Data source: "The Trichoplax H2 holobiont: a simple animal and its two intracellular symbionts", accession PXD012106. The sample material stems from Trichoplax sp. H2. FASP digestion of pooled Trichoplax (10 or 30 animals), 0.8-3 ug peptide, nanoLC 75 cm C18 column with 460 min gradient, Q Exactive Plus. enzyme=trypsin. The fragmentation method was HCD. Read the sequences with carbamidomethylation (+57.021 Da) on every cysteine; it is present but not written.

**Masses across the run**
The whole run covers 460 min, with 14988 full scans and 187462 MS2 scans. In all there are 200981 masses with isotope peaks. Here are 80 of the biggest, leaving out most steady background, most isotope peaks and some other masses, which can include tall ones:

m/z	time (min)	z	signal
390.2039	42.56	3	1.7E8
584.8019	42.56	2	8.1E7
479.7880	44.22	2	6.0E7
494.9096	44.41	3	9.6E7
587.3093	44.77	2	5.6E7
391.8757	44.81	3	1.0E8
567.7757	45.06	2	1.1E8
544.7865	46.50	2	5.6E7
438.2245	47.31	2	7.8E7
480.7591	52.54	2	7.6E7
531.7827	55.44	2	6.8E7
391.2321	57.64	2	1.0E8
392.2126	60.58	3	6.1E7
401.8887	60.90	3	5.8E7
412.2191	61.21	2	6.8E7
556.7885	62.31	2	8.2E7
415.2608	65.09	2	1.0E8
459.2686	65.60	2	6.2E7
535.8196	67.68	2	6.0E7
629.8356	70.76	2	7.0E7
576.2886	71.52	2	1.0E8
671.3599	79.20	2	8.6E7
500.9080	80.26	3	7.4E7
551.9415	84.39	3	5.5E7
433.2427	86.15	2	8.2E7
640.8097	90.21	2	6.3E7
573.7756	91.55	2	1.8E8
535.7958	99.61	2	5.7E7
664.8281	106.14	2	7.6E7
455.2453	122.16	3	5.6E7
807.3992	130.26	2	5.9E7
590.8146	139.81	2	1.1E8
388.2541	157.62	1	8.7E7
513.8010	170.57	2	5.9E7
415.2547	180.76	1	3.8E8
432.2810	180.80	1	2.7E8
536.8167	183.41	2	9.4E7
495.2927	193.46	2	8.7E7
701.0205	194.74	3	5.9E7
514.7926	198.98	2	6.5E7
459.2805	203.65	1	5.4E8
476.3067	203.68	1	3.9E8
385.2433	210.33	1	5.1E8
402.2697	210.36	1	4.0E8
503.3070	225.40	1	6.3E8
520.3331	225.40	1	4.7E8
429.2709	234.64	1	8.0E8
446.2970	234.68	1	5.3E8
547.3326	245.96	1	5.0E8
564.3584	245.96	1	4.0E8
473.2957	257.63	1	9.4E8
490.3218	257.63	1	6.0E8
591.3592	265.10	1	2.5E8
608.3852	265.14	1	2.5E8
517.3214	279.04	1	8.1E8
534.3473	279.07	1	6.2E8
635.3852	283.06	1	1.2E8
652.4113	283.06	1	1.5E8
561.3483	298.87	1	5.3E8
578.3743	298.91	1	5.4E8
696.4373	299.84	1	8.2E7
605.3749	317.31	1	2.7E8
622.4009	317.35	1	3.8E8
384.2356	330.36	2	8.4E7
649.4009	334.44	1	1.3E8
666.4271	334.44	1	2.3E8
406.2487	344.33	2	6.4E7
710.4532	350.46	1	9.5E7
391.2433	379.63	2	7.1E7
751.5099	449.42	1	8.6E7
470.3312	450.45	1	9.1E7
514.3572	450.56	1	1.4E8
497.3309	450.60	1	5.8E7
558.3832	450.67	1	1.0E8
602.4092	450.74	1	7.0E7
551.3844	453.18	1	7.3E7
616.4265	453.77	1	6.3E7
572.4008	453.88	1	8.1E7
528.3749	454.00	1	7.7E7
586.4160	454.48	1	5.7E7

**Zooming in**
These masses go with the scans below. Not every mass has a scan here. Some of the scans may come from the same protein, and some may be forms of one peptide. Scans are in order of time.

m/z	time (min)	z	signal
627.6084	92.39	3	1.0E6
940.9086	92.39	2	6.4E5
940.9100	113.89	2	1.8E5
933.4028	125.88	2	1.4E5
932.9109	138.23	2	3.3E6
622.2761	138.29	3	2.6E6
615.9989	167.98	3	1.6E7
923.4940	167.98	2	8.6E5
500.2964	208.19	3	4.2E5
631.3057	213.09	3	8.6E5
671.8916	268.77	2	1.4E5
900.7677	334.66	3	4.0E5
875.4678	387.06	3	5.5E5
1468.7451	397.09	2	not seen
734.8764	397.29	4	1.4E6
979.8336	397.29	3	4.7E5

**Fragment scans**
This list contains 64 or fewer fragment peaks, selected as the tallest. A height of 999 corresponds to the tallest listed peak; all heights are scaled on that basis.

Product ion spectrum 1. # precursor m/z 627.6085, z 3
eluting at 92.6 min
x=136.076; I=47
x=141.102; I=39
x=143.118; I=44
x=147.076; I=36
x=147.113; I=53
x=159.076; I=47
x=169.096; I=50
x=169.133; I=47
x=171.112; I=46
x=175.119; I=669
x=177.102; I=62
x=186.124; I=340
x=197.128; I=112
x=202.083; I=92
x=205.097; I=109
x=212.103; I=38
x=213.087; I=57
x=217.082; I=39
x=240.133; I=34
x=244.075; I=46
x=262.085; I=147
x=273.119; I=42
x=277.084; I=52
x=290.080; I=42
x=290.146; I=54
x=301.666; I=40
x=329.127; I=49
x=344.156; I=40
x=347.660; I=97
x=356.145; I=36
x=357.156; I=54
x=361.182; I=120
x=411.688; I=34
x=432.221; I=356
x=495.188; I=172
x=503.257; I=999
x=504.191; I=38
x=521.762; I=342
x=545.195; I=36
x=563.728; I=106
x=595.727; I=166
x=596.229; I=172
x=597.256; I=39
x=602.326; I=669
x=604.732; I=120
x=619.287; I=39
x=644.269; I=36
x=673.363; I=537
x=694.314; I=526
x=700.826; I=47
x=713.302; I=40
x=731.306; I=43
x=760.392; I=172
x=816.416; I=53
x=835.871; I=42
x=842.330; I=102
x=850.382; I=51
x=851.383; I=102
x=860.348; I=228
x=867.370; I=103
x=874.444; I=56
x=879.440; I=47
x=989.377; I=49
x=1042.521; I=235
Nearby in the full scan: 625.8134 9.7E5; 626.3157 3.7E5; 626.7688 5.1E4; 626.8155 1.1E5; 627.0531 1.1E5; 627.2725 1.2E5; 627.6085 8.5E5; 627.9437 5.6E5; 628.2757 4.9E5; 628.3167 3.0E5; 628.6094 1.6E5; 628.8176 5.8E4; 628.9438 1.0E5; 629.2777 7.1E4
Plausible peptides:
  VPCATDSEM(+15.99)NSAVAAADR 0.99
Fragment annotation: 143.118: int(AV-CO) | 159.076: int(SA) | 169.133: a2 | 171.112: int(AV) | 175.119: y1 | 197.128: b2 | 202.083: int(NS) | 217.082: int(TD) | 262.085: int(M(+15.99)N) | 273.119: y2-NH3 | 277.084: int(EM(+15.99)) | 290.146: y2 | 301.666: y6++ | 329.127: int(PCA) | 344.156: y3-NH3 | 357.156: b3 | 361.182: y3 | 432.221: y4 | 503.257: y5 | 602.326: y6 | 619.287: y12++ | 644.269: b6 | 673.363: y7 | 713.302: b7-H2O | 731.306: b7 | 760.392: y8 | 842.330: b8-H2O | 860.348: b8 | 874.444: y9 | 989.377: b9-H2O

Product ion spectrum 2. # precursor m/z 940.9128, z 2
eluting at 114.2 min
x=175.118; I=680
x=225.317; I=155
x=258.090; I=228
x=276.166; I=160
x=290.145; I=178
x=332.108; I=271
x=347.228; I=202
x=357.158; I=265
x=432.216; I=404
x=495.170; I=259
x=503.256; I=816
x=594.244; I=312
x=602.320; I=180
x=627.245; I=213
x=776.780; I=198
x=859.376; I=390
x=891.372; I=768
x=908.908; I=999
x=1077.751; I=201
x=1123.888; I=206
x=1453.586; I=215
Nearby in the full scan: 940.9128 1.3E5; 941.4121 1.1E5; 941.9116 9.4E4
Same neutral mass as scan 1, in a different charge state, but 22 min later. Shared peaks include scan 1's b3, y1, y2, y4, y5 and y6.
Plausible peptides:
  VPCATDSEM(+15.99)NSAVAAADR 0.90
Fragment annotation: 175.118: y1 | 258.090: int(PC) | 290.145: y2 | 332.108: int(DSE) | 357.158: b3 | 432.216: y4 | 503.256: y5 | 602.320: y6 | 859.376: y17-CH4SO++ | 891.372: y17++ | 908.908: precursor-CH4SO++

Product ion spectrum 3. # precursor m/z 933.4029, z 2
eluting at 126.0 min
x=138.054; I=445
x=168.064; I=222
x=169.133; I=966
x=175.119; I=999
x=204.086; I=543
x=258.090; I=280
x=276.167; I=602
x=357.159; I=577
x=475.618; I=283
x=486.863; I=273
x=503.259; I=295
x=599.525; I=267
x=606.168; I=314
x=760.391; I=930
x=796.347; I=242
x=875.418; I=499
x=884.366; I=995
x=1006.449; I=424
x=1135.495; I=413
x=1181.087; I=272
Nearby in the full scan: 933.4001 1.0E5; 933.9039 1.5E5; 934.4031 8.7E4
Against scan 1, the neutral mass is about 15.01 Da lighter. Shared peaks include scan 1's b3, y1, y5 and y8.
Plausible peptides:
  VPCATDSEMN(+0.98)SAVAAADR 0.90
Fragment annotation: 169.133: a2 | 175.119: y1 | 258.090: int(PC) | 357.159: b3 | 503.259: y5 | 760.391: y8 | 875.418: y9 | 1006.449: y10 | 1135.495: y11

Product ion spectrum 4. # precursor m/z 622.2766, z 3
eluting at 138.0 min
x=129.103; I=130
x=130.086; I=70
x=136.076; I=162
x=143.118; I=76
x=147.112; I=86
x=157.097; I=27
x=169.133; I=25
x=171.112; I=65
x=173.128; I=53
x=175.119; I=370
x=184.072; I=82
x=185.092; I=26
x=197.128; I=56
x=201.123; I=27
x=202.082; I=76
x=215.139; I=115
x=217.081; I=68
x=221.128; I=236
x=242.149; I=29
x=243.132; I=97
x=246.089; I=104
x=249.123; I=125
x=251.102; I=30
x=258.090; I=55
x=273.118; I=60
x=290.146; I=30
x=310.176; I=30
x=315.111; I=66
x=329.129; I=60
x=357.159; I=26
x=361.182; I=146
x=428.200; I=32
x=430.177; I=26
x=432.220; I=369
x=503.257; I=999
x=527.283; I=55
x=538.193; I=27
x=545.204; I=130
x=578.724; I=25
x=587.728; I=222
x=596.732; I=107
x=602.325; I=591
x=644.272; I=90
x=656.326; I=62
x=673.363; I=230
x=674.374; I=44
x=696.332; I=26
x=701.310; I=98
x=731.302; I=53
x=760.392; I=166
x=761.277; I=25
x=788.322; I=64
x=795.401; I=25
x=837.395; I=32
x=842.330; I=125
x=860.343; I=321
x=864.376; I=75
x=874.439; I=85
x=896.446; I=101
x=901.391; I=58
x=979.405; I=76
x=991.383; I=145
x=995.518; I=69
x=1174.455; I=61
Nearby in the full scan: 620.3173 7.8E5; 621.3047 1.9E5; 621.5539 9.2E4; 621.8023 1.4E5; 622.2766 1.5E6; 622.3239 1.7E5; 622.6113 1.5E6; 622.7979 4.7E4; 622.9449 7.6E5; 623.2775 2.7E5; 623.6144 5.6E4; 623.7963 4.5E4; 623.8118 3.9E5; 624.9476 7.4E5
Against scan 3, this peptide measures about 0.98 Da lighter. Recurring here: scan 3's b3, y1, y5 and y8. Shifted by that mass: that scan's y9 to 874.439.
Plausible peptides:
  VPCATDSEMNSAVAAADR 0.99
Fragment annotation: 143.118: int(AV-CO) | 169.133: a2 | 171.112: int(AV) | 175.119: y1 | 184.072: int(NS-H2O) | 197.128: b2 | 202.082: int(NS) | 217.081: int(TD) | 242.149: int(AVA) | 246.089: int(MN) | 258.090: int(PC) | 273.118: y2-NH3 | 290.146: y2 | 329.129: int(PCA) | 357.159: b3 | 361.182: y3 | 428.200: b4 | 430.177: int(PCAT) | 432.220: y4 | 503.257: y5 | 545.204: int(PCATD) | 602.325: y6 | 644.272: b6 | 673.363: y7 | 731.302: b7 | 760.392: y8 | 842.330: b8-H2O | 860.343: b8 | 874.439: y9 | 991.383: b9 | 1174.455: b11-H2O

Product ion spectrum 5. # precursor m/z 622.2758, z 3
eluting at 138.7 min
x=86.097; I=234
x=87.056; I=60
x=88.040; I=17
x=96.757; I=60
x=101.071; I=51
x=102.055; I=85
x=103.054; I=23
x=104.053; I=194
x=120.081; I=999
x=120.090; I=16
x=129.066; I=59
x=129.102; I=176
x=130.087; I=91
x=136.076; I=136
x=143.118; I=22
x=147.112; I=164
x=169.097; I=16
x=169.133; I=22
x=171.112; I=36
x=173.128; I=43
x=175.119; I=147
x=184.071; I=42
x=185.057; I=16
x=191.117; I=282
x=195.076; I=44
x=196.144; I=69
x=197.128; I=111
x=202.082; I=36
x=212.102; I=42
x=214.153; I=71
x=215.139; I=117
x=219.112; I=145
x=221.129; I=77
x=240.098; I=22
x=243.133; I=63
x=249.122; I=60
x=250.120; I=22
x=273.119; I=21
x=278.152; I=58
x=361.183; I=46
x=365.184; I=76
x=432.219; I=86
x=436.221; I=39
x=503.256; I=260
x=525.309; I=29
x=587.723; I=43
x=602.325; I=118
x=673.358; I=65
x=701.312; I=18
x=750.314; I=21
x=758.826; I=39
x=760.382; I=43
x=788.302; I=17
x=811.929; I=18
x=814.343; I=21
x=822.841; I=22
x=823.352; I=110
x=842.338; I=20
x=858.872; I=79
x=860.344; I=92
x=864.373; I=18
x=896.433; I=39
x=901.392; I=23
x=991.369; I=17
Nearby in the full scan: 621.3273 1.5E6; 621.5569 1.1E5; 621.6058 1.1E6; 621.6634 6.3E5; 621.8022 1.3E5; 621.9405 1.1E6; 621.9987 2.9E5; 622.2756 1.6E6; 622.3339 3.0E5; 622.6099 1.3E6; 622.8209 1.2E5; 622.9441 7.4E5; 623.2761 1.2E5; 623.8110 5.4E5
Same precursor as scan 4. Shared peaks include scan 4's b2, b8, y1, y3, y4, y5, y6 and y7.
Plausible peptides:
  VPCATDSEMNSAVAAADR 0.99
Fragment annotation: 87.056: Imm-N | 88.040: Imm-D | 102.055: Imm-E | 104.053: Imm-M | 169.133: a2 | 175.119: y1 | 197.128: b2 | 273.119: y2-NH3 | 361.183: y3 | 432.219: y4 | 503.256: y5 | 602.325: y6 | 673.358: y7 | 842.338: b8-H2O | 860.344: b8

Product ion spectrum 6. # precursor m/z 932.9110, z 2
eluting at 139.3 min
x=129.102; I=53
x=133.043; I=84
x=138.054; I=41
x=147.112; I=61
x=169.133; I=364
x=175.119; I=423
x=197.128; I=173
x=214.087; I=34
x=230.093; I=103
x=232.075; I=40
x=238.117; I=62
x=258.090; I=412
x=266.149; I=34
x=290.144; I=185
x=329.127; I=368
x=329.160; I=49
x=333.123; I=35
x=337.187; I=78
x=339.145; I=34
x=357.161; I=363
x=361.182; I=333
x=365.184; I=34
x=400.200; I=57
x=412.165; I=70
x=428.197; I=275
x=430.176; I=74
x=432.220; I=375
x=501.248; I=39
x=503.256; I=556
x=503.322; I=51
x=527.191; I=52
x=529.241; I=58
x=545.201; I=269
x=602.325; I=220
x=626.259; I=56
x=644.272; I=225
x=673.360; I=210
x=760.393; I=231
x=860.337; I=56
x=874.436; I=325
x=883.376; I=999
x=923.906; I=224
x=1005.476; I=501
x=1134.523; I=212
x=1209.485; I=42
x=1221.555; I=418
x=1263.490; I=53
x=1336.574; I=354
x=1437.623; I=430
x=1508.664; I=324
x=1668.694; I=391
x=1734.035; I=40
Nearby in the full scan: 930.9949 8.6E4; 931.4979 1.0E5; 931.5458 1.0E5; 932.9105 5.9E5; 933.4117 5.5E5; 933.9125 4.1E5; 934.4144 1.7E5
The same neutral mass as scan 4, at another charge. Shared peaks include scan 4's y2, y3, y4, y5, y6, y7, y8 and y9.
Plausible peptides:
  VPCATDSEMNSAVAAADR 0.99
Fragment annotation: 133.043: Imm-C(cam) | 169.133: a2 | 175.119: y1 | 197.128: b2 | 232.075: int(CA) | 258.090: int(PC) | 290.144: y2 | 329.127: int(PCA) | 329.160: a3 | 333.123: int(CAT) | 339.145: b3-H2O | 357.161: b3 | 361.182: y3 | 400.200: a4 | 428.197: b4 | 430.176: int(PCAT) | 432.220: y4 | 501.248: a5 | 503.256: y5 | 529.241: b5 | 545.201: int(PCATD) | 602.325: y6 | 626.259: b6-H2O | 644.272: b6 | 673.360: y7 | 760.393: y8 | 860.337: b8 | 874.436: y9 | 883.376: y17++ | 923.906: precursor-H2O++ | 1005.476: y10 | 1134.523: y11 | 1221.555: y12 | 1263.490: b12 | 1336.574: y13 | 1437.623: y14 | 1508.664: y15 | 1668.694: y16

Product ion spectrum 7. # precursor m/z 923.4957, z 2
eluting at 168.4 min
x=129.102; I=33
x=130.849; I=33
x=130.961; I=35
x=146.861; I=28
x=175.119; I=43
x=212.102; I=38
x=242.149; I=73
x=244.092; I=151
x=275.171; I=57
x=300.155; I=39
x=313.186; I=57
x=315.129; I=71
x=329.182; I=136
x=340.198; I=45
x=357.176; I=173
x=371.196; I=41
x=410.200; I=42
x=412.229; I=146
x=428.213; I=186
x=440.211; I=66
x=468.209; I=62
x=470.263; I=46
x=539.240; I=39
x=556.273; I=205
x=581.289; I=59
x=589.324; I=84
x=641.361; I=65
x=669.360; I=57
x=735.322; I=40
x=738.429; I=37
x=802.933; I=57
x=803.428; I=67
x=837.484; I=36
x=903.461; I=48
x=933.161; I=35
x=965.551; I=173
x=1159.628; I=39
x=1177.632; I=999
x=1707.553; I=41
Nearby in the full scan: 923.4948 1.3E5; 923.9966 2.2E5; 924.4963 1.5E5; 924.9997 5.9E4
Plausible peptides:
  LAQDAGIPDGAVNVIHGAK 0.98
Fragment annotation: 129.102: y1-H2O | 242.149: int(AGI) | 244.092: int(QD) | 275.171: y3 | 313.186: b3 | 315.129: int(AQD) | 357.176: int(DAGI) | 410.200: b4-H2O | 412.229: y4 | 428.213: b4 | 440.211: int(PDGAV) | 539.240: b6-NH3 | 556.273: b6 | 589.324: y12++ | 641.361: a7 | 669.360: b7 | 738.429: y7 | 965.551: y10 | 1159.628: y12-H2O | 1177.632: y12

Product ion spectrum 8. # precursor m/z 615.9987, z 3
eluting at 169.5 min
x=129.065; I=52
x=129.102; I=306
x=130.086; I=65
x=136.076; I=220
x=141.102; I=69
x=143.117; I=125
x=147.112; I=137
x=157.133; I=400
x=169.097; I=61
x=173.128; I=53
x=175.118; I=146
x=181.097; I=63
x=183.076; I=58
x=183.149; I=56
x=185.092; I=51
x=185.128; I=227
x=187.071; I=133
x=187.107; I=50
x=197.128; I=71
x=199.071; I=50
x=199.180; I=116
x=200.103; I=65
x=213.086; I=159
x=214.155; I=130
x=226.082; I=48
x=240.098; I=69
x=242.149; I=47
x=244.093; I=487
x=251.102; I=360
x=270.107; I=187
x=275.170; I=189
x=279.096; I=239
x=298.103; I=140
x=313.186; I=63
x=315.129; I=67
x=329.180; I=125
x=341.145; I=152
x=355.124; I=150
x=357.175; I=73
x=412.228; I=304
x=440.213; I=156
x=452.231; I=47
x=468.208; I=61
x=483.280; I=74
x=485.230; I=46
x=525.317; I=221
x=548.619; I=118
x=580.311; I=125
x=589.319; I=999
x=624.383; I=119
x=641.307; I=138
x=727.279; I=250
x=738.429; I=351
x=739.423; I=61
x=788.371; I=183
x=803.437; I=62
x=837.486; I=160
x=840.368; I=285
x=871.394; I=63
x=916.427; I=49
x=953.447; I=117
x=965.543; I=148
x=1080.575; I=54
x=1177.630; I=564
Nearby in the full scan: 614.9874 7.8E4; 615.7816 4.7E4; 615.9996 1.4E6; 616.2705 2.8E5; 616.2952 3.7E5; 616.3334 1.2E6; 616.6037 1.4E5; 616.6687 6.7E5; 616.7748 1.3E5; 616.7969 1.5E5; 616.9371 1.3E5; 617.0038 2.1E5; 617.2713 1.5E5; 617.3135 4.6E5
Same neutral mass as scan 7, in a different charge state. Shared peaks include scan 7's b3, y3, y4, y7, y10, y12 and y12++.
Plausible peptides:
  LAQDAGIPDGAVNVIHGAK 0.99
Fragment annotation: 129.065: int(AG) | 129.102: y1-H2O | 130.086: y1-NH3 | 147.112: y1 | 157.133: a2 | 185.092: int(PD-CO) | 185.128: b2 | 187.071: int(DA) | 200.103: int(AQ) | 213.086: int(PD) | 242.149: int(AGI) | 244.093: int(QD) | 270.107: int(PDG) | 275.170: y3 | 313.186: b3 | 315.129: int(AQD) | 341.145: int(PDGA) | 357.175: int(DAGI) | 412.228: y4 | 440.213: int(PDGAV) | 483.280: y10++ | 525.317: y5 | 580.311: y12-H2O++ | 589.319: y12++ | 624.383: y6 | 738.429: y7 | 837.486: y8 | 965.543: y10 | 1080.575: y11 | 1177.630: y12

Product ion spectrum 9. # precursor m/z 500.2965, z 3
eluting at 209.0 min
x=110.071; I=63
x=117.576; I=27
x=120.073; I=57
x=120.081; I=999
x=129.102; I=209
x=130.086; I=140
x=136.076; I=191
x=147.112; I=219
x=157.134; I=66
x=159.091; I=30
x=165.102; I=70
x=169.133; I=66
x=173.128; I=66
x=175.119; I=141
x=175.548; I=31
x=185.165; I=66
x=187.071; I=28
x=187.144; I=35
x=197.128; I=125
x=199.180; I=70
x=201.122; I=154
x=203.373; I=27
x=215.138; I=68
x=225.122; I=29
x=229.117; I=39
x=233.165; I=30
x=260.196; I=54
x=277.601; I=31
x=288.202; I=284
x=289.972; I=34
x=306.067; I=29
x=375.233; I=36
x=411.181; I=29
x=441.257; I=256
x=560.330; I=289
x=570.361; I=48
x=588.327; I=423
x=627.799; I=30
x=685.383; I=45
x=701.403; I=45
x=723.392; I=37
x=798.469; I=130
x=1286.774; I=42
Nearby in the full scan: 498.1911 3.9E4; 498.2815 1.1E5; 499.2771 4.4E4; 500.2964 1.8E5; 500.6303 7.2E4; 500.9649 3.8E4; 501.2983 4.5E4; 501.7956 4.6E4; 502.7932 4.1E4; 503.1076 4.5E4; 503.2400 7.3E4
Plausible peptides:
  RAVNFILDNPVIK 0.99
Fragment annotation: 120.081: Imm-F | 129.102: y1-H2O | 130.086: y1-NH3 | 147.112: y1 | 169.133: int(PV-CO) | 197.128: int(PV) | 201.122: int(LD-CO) | 229.117: int(LD) | 260.196: y2 | 441.257: b4 | 560.330: a5 | 570.361: y5 | 588.327: b5 | 685.383: y6 | 701.403: b6 | 798.469: y7

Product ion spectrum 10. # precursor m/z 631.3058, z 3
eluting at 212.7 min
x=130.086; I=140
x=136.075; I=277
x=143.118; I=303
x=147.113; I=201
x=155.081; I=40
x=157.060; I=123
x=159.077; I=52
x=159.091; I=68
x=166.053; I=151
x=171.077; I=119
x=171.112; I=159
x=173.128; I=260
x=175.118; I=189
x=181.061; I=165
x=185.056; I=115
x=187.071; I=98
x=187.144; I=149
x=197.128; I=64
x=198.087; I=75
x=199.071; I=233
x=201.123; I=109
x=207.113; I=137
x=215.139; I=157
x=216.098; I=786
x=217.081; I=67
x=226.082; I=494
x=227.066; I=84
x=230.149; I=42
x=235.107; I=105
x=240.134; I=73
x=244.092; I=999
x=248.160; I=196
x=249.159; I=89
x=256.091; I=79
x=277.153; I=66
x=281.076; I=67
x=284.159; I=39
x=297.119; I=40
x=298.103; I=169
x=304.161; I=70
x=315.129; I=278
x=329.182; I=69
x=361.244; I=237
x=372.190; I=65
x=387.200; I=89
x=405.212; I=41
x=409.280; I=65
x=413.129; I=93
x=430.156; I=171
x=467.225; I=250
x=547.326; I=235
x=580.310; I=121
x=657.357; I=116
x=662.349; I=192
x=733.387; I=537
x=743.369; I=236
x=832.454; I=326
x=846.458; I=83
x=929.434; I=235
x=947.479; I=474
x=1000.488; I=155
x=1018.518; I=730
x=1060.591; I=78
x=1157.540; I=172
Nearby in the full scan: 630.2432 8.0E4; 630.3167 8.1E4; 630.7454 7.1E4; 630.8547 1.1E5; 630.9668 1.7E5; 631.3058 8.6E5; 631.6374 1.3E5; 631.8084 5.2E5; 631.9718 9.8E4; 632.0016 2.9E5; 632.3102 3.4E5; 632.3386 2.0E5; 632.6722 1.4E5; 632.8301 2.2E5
Plausible peptides:
  AVSFVGSDQAGEYIYER at M+1 0.90
Fragment annotation: 136.075: Imm-Y | 143.118: a2 | 171.112: b2 | 175.118: y1 | 230.149: a3 | 240.134: b3-H2O | 304.161: y2 | 372.190: y5++ | 387.200: b4-H2O | 405.212: b4 | 467.225: y3 | 580.310: y4 | 743.369: y5 | 929.434: y7

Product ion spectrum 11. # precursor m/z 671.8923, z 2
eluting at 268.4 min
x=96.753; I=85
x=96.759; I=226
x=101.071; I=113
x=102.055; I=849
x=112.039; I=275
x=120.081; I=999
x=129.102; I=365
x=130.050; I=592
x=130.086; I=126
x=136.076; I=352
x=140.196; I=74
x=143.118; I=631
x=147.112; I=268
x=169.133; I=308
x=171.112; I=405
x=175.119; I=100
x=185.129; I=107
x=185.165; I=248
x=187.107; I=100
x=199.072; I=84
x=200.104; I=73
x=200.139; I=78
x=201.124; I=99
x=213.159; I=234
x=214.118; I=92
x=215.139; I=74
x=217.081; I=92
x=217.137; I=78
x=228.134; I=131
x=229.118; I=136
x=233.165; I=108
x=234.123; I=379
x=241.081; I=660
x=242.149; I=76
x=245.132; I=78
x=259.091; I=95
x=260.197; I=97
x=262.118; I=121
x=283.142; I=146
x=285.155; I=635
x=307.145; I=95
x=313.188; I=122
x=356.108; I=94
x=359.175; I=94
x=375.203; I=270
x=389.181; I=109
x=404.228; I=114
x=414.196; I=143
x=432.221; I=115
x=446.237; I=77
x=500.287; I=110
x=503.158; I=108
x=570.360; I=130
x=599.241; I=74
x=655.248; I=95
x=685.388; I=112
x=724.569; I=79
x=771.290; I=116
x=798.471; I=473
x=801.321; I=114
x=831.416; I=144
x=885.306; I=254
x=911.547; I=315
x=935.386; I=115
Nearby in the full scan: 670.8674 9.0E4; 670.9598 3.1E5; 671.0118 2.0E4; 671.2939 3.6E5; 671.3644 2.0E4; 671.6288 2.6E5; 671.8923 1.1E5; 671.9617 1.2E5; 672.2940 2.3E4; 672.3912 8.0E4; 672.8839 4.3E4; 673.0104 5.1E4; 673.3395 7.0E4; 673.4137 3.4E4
Relative to scan 9, this peptide measures about 156.10 Da lighter. The peaks in common include scan 9's y1, y2, y5, y6 and y7. Shifted by that mass: scan 9's b4 to 285.155 (b3 here), b5 to 432.221 (b4 here).
Plausible peptides:
  AVNFILDNPVIK 0.99
Fragment annotation: 120.081: Imm-F | 129.102: y1-H2O | 130.086: y1-NH3 | 143.118: a2 | 147.112: y1 | 171.112: b2 | 260.197: y2 | 285.155: b3 | 375.203: int(NFI) | 404.228: a4 | 432.221: b4 | 570.360: y5 | 685.388: y6 | 798.471: y7 | 911.547: y8

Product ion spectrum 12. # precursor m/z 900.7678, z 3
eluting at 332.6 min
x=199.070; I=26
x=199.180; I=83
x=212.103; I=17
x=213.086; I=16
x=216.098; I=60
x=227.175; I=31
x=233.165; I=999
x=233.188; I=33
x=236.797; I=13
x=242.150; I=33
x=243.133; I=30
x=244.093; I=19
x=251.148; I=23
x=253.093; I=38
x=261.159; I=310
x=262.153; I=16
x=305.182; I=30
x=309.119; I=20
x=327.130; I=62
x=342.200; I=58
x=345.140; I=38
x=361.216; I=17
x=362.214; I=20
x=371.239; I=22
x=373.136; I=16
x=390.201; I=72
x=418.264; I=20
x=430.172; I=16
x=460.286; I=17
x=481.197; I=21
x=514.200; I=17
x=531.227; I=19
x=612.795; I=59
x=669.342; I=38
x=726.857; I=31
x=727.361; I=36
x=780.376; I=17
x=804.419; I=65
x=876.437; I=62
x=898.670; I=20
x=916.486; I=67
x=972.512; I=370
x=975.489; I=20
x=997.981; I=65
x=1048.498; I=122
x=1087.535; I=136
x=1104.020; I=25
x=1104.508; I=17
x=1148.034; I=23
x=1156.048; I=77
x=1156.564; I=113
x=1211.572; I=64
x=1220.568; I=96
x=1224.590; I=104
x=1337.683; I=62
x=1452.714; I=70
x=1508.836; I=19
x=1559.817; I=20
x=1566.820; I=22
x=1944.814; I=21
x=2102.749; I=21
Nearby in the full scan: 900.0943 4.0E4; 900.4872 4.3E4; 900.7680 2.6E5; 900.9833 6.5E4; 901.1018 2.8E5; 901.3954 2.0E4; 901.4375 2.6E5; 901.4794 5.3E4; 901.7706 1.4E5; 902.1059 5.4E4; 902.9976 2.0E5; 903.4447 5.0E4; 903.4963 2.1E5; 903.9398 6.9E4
Plausible peptides:
  FIESQTNEWIDIHDPATNEVVSR 0.99
Fragment annotation: 213.086: int(DP) | 216.098: int(SQ) | 233.165: a2 | 243.133: int(IE) | 244.093: int(NE) | 251.148: int(IH) | 253.093: int(HD) | 261.159: b2 | 262.153: y2 | 327.130: int(ESQ-H2O) | 342.200: int(IDI) | 345.140: int(ESQ) | 361.216: y3 | 390.201: b3 | 430.172: int(NEW) | 460.286: y4 | 612.795: y11++ | 669.342: y12++ | 726.857: y13++ | 727.361: y13++ isotope | 804.419: y7 | 876.437: y15++ | 972.512: y9 | 997.981: y17++ | 1048.498: y18++ | 1087.535: y10 | 1104.020: y19-NH3++ | 1156.048: y20++ | 1220.568: y21++ | 1224.590: y11 | 1337.683: y12 | 1452.714: y13

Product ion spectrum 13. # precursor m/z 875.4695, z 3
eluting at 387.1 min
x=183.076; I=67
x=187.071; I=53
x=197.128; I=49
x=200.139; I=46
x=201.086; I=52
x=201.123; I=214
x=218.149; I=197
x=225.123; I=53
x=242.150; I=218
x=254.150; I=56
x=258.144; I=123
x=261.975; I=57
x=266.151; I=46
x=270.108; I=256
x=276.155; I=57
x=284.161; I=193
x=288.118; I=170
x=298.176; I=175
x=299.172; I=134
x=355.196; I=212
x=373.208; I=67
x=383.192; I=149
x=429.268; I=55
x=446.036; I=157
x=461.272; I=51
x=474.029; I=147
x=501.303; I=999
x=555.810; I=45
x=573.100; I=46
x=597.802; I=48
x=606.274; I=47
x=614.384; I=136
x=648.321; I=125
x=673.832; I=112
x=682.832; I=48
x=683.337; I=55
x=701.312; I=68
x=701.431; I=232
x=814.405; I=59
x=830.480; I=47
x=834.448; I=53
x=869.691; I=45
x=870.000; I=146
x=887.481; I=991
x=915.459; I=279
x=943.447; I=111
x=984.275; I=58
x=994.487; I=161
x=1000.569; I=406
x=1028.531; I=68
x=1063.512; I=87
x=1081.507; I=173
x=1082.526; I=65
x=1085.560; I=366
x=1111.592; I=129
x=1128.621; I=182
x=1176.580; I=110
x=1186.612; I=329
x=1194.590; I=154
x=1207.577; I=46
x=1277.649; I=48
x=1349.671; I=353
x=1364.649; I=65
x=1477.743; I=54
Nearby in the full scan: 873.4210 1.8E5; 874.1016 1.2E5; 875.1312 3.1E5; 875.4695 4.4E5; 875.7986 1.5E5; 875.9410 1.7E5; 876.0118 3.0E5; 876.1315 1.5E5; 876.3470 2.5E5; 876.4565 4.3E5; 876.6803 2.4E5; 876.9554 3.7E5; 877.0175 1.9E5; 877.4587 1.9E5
Plausible peptides:
  GLQVVEHACSITSLQLGESLPSVAK at M+1 0.90
Fragment annotation: 187.071: int(GE) | 200.139: y2-H2O | 201.123: y2-NH3 | 218.149: y2 | 242.150: y5-H2O++ | 258.144: int(SVA) | 266.151: int(PSV-H2O) | 284.161: int(PSV) | 298.176: int(SLP) | 299.172: b3 | 355.196: int(PSVA) | 373.208: b7-H2O++ | 501.303: y5 | 555.810: y11-H2O++ | 597.802: b11++ | 614.384: y6 | 648.321: b12++ | 682.832: b13-H2O++ | 683.337: b13-NH3++ | 701.431: y7 | 834.448: b8 | 887.481: y9 | 994.487: b9 | 1000.569: y10 | 1063.512: b10-H2O | 1081.507: b10 | 1111.592: y11-NH3 | 1128.621: y11 | 1176.580: b11-H2O | 1194.590: b11 | 1277.649: b12-H2O | 1364.649: b13-H2O | 1477.743: b14-H2O

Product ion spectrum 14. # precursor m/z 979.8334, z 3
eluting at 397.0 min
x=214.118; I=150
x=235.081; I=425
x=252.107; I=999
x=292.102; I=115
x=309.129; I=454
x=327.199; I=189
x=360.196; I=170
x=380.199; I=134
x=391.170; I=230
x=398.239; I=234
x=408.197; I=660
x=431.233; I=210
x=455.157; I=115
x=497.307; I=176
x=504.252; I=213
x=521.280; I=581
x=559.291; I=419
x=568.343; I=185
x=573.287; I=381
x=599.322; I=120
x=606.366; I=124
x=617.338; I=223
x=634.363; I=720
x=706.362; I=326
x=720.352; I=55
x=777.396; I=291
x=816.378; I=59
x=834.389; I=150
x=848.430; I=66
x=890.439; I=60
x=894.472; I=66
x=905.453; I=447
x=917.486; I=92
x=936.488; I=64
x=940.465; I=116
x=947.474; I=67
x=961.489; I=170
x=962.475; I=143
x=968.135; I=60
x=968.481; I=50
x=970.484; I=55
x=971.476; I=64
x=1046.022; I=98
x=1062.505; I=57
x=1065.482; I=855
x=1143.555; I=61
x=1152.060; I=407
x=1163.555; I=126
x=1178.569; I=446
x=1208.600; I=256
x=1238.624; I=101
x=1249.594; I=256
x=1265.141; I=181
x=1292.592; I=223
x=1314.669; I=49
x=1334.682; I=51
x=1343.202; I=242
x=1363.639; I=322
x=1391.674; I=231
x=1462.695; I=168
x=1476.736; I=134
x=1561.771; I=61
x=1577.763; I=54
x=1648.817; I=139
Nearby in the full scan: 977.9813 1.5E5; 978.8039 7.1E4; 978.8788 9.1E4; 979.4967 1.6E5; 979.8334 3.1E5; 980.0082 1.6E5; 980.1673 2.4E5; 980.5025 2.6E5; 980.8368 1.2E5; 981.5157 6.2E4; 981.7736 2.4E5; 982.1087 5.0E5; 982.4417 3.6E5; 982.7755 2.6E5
Plausible peptides:
  NHGVILPDANKEATLNALCGAAFGAAGQR at M+1 0.99
Fragment annotation: 235.081: b2-NH3 | 252.107: b2 | 292.102: b3-NH3 | 309.129: b3 | 360.196: y3 | 380.199: a4 | 391.170: b4-NH3 | 408.197: b4 | 431.233: y4 | 504.252: b5-NH3 | 521.280: b5 | 559.291: y6 | 606.366: a6 | 617.338: b6-NH3 | 634.363: b6 | 706.362: y7 | 777.396: y8 | 848.430: y9 | 905.453: y10 | 917.486: b9 | 936.488: b18++ | 1046.022: y21++ | 1065.482: y11 | 1143.555: y23-NH3++ | 1152.060: y23++ | 1178.569: y12 | 1208.600: y24++ | 1249.594: y13 | 1265.141: y25++ | 1314.669: y26++ | 1334.682: y27-NH3++ | 1343.202: y27++ | 1363.639: y14 | 1476.736: y15 | 1577.763: y16 | 1648.817: y17

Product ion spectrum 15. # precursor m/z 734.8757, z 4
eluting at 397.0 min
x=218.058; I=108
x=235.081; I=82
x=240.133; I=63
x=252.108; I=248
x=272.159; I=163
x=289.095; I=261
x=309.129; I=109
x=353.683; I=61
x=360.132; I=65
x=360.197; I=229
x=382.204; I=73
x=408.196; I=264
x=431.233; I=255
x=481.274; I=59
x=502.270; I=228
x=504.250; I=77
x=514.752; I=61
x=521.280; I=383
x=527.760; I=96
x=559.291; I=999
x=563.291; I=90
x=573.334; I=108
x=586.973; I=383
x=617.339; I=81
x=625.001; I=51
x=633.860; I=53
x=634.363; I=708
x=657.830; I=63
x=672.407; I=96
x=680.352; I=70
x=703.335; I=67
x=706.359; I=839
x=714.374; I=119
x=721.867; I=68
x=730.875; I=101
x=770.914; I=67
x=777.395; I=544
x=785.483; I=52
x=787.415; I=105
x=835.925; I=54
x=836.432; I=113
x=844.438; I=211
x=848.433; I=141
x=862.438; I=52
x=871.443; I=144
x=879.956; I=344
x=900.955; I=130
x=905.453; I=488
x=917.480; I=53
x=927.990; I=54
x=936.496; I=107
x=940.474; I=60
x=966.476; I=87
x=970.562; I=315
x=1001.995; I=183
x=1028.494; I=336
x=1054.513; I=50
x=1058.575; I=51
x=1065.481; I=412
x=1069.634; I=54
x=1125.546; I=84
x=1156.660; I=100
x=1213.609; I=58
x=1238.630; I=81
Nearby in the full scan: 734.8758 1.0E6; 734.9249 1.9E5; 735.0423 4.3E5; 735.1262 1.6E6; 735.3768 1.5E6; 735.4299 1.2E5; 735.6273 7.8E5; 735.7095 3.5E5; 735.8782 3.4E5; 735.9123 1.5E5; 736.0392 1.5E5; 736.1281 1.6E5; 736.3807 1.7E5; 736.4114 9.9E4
Plausible peptides:
  NHGVILPDANKEATLNALCGAAFGAAGQR 0.99
Fragment annotation: 218.058: int(CG) | 235.081: b2-NH3 | 252.108: b2 | 289.095: int(CGA) | 309.129: b3 | 353.683: y7++ | 360.132: int(CGAA) | 360.197: y3 | 408.196: b4 | 431.233: y4 | 502.270: y5 | 504.250: b5-NH3 | 521.280: b5 | 559.291: y6 | 563.291: b16+++ | 586.973: b17+++ | 617.339: b6-NH3 | 634.363: b6 | 680.352: b13++ | 706.359: y7 | 721.867: b14-H2O++ | 730.875: b14++ | 777.395: y8 | 787.415: b15++ | 835.925: b16-NH3++ | 844.438: b16++ | 848.433: y9 | 871.443: b17-NH3++ | 879.956: b17++ | 905.453: y10 | 917.480: b9 | 927.990: b18-NH3++ | 936.496: b18++ | 1001.995: y20-NH3++ | 1065.481: y11
Looks chimeric with: SLAMEMILTGKPIDAQEAER [z=3] - 272.159: b3 | 703.335: y6 | 1028.494: y9 | 1213.609: y11

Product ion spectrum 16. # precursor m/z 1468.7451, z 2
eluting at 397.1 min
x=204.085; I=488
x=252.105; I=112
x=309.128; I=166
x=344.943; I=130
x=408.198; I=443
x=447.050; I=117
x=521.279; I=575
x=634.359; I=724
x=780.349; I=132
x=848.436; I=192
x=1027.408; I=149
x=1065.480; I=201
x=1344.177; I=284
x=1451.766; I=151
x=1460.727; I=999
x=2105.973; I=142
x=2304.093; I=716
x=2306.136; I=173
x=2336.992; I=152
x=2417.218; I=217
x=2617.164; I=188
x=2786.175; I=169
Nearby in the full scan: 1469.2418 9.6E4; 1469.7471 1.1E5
The same neutral mass as scan 15, at another charge and at about the same time. Recurring here: that scan's b2, b3, b4, b5, b6, y9 and y11.
Plausible peptides:
  NHGVILPDANKEATLNALCGAAFGAAGQR 0.90
Fragment annotation: 252.105: b2 | 309.128: b3 | 408.198: b4 | 521.279: b5 | 634.359: b6 | 848.436: y9 | 1065.480: y11 | 1460.727: b14 | 2417.218: b24-H2O

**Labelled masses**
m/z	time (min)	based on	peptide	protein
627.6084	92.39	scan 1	VPCATDSEM(+15.99)NSAVAAADR	methylmalonate-semialdehyde dehydrogenase (CoA acylating) (B3RL88)
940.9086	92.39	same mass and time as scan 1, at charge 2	VPCATDSEM(+15.99)NSAVAAADR	methylmalonate-semialdehyde dehydrogenase (CoA acylating) (B3RL88)
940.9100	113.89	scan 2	VPCATDSEM(+15.99)NSAVAAADR	methylmalonate-semialdehyde dehydrogenase (CoA acylating) (B3RL88)
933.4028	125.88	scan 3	VPCATDSEMN(+0.98)SAVAAADR	methylmalonate-semialdehyde dehydrogenase (CoA acylating) (B3RL88)
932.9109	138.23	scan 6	VPCATDSEMNSAVAAADR	methylmalonate-semialdehyde dehydrogenase (CoA acylating) (B3RL88)
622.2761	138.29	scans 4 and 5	VPCATDSEMNSAVAAADR	methylmalonate-semialdehyde dehydrogenase (CoA acylating) (B3RL88)
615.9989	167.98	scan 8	LAQDAGIPDGAVNVIHGAK	methylmalonate-semialdehyde dehydrogenase (CoA acylating) (B3RL88)
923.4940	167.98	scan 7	LAQDAGIPDGAVNVIHGAK	methylmalonate-semialdehyde dehydrogenase (CoA acylating) (B3RL88)
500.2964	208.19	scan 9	RAVNFILDNPVIK	methylmalonate-semialdehyde dehydrogenase (CoA acylating) (B3RL88)
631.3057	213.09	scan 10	AVSFVGSDQAGEYIYER at M+1	methylmalonate-semialdehyde dehydrogenase (CoA acylating) (B3RL88)
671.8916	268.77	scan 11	AVNFILDNPVIK	methylmalonate-semialdehyde dehydrogenase (CoA acylating) (B3RL88)
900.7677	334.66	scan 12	FIESQTNEWIDIHDPATNEVVSR	methylmalonate-semialdehyde dehydrogenase (CoA acylating) (B3RL88)
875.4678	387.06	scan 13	GLQVVEHACSITSLQLGESLPSVAK at M+1	methylmalonate-semialdehyde dehydrogenase (CoA acylating) (B3RL88)
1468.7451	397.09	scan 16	NHGVILPDANKEATLNALCGAAFGAAGQR	methylmalonate-semialdehyde dehydrogenase (CoA acylating) (B3RL88)
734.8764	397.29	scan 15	NHGVILPDANKEATLNALCGAAFGAAGQR	methylmalonate-semialdehyde dehydrogenase (CoA acylating) (B3RL88)
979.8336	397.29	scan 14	NHGVILPDANKEATLNALCGAAFGAAGQR at M+1	methylmalonate-semialdehyde dehydrogenase (CoA acylating) (B3RL88)

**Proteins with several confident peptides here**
- Scans 1, 2, 3, 4, 5, 6, 7, 8, 9, 10, 11, 12, 13, 14, 15 and 16: 8 peptides of methylmalonate-semialdehyde dehydrogenase (CoA acylating) (TRIADDRAFT_36962, B3RL88, Trichoplax adhaerens). These scans cover residues 21-61, 114-138, 197-245 and 261-289 of its 507 residues.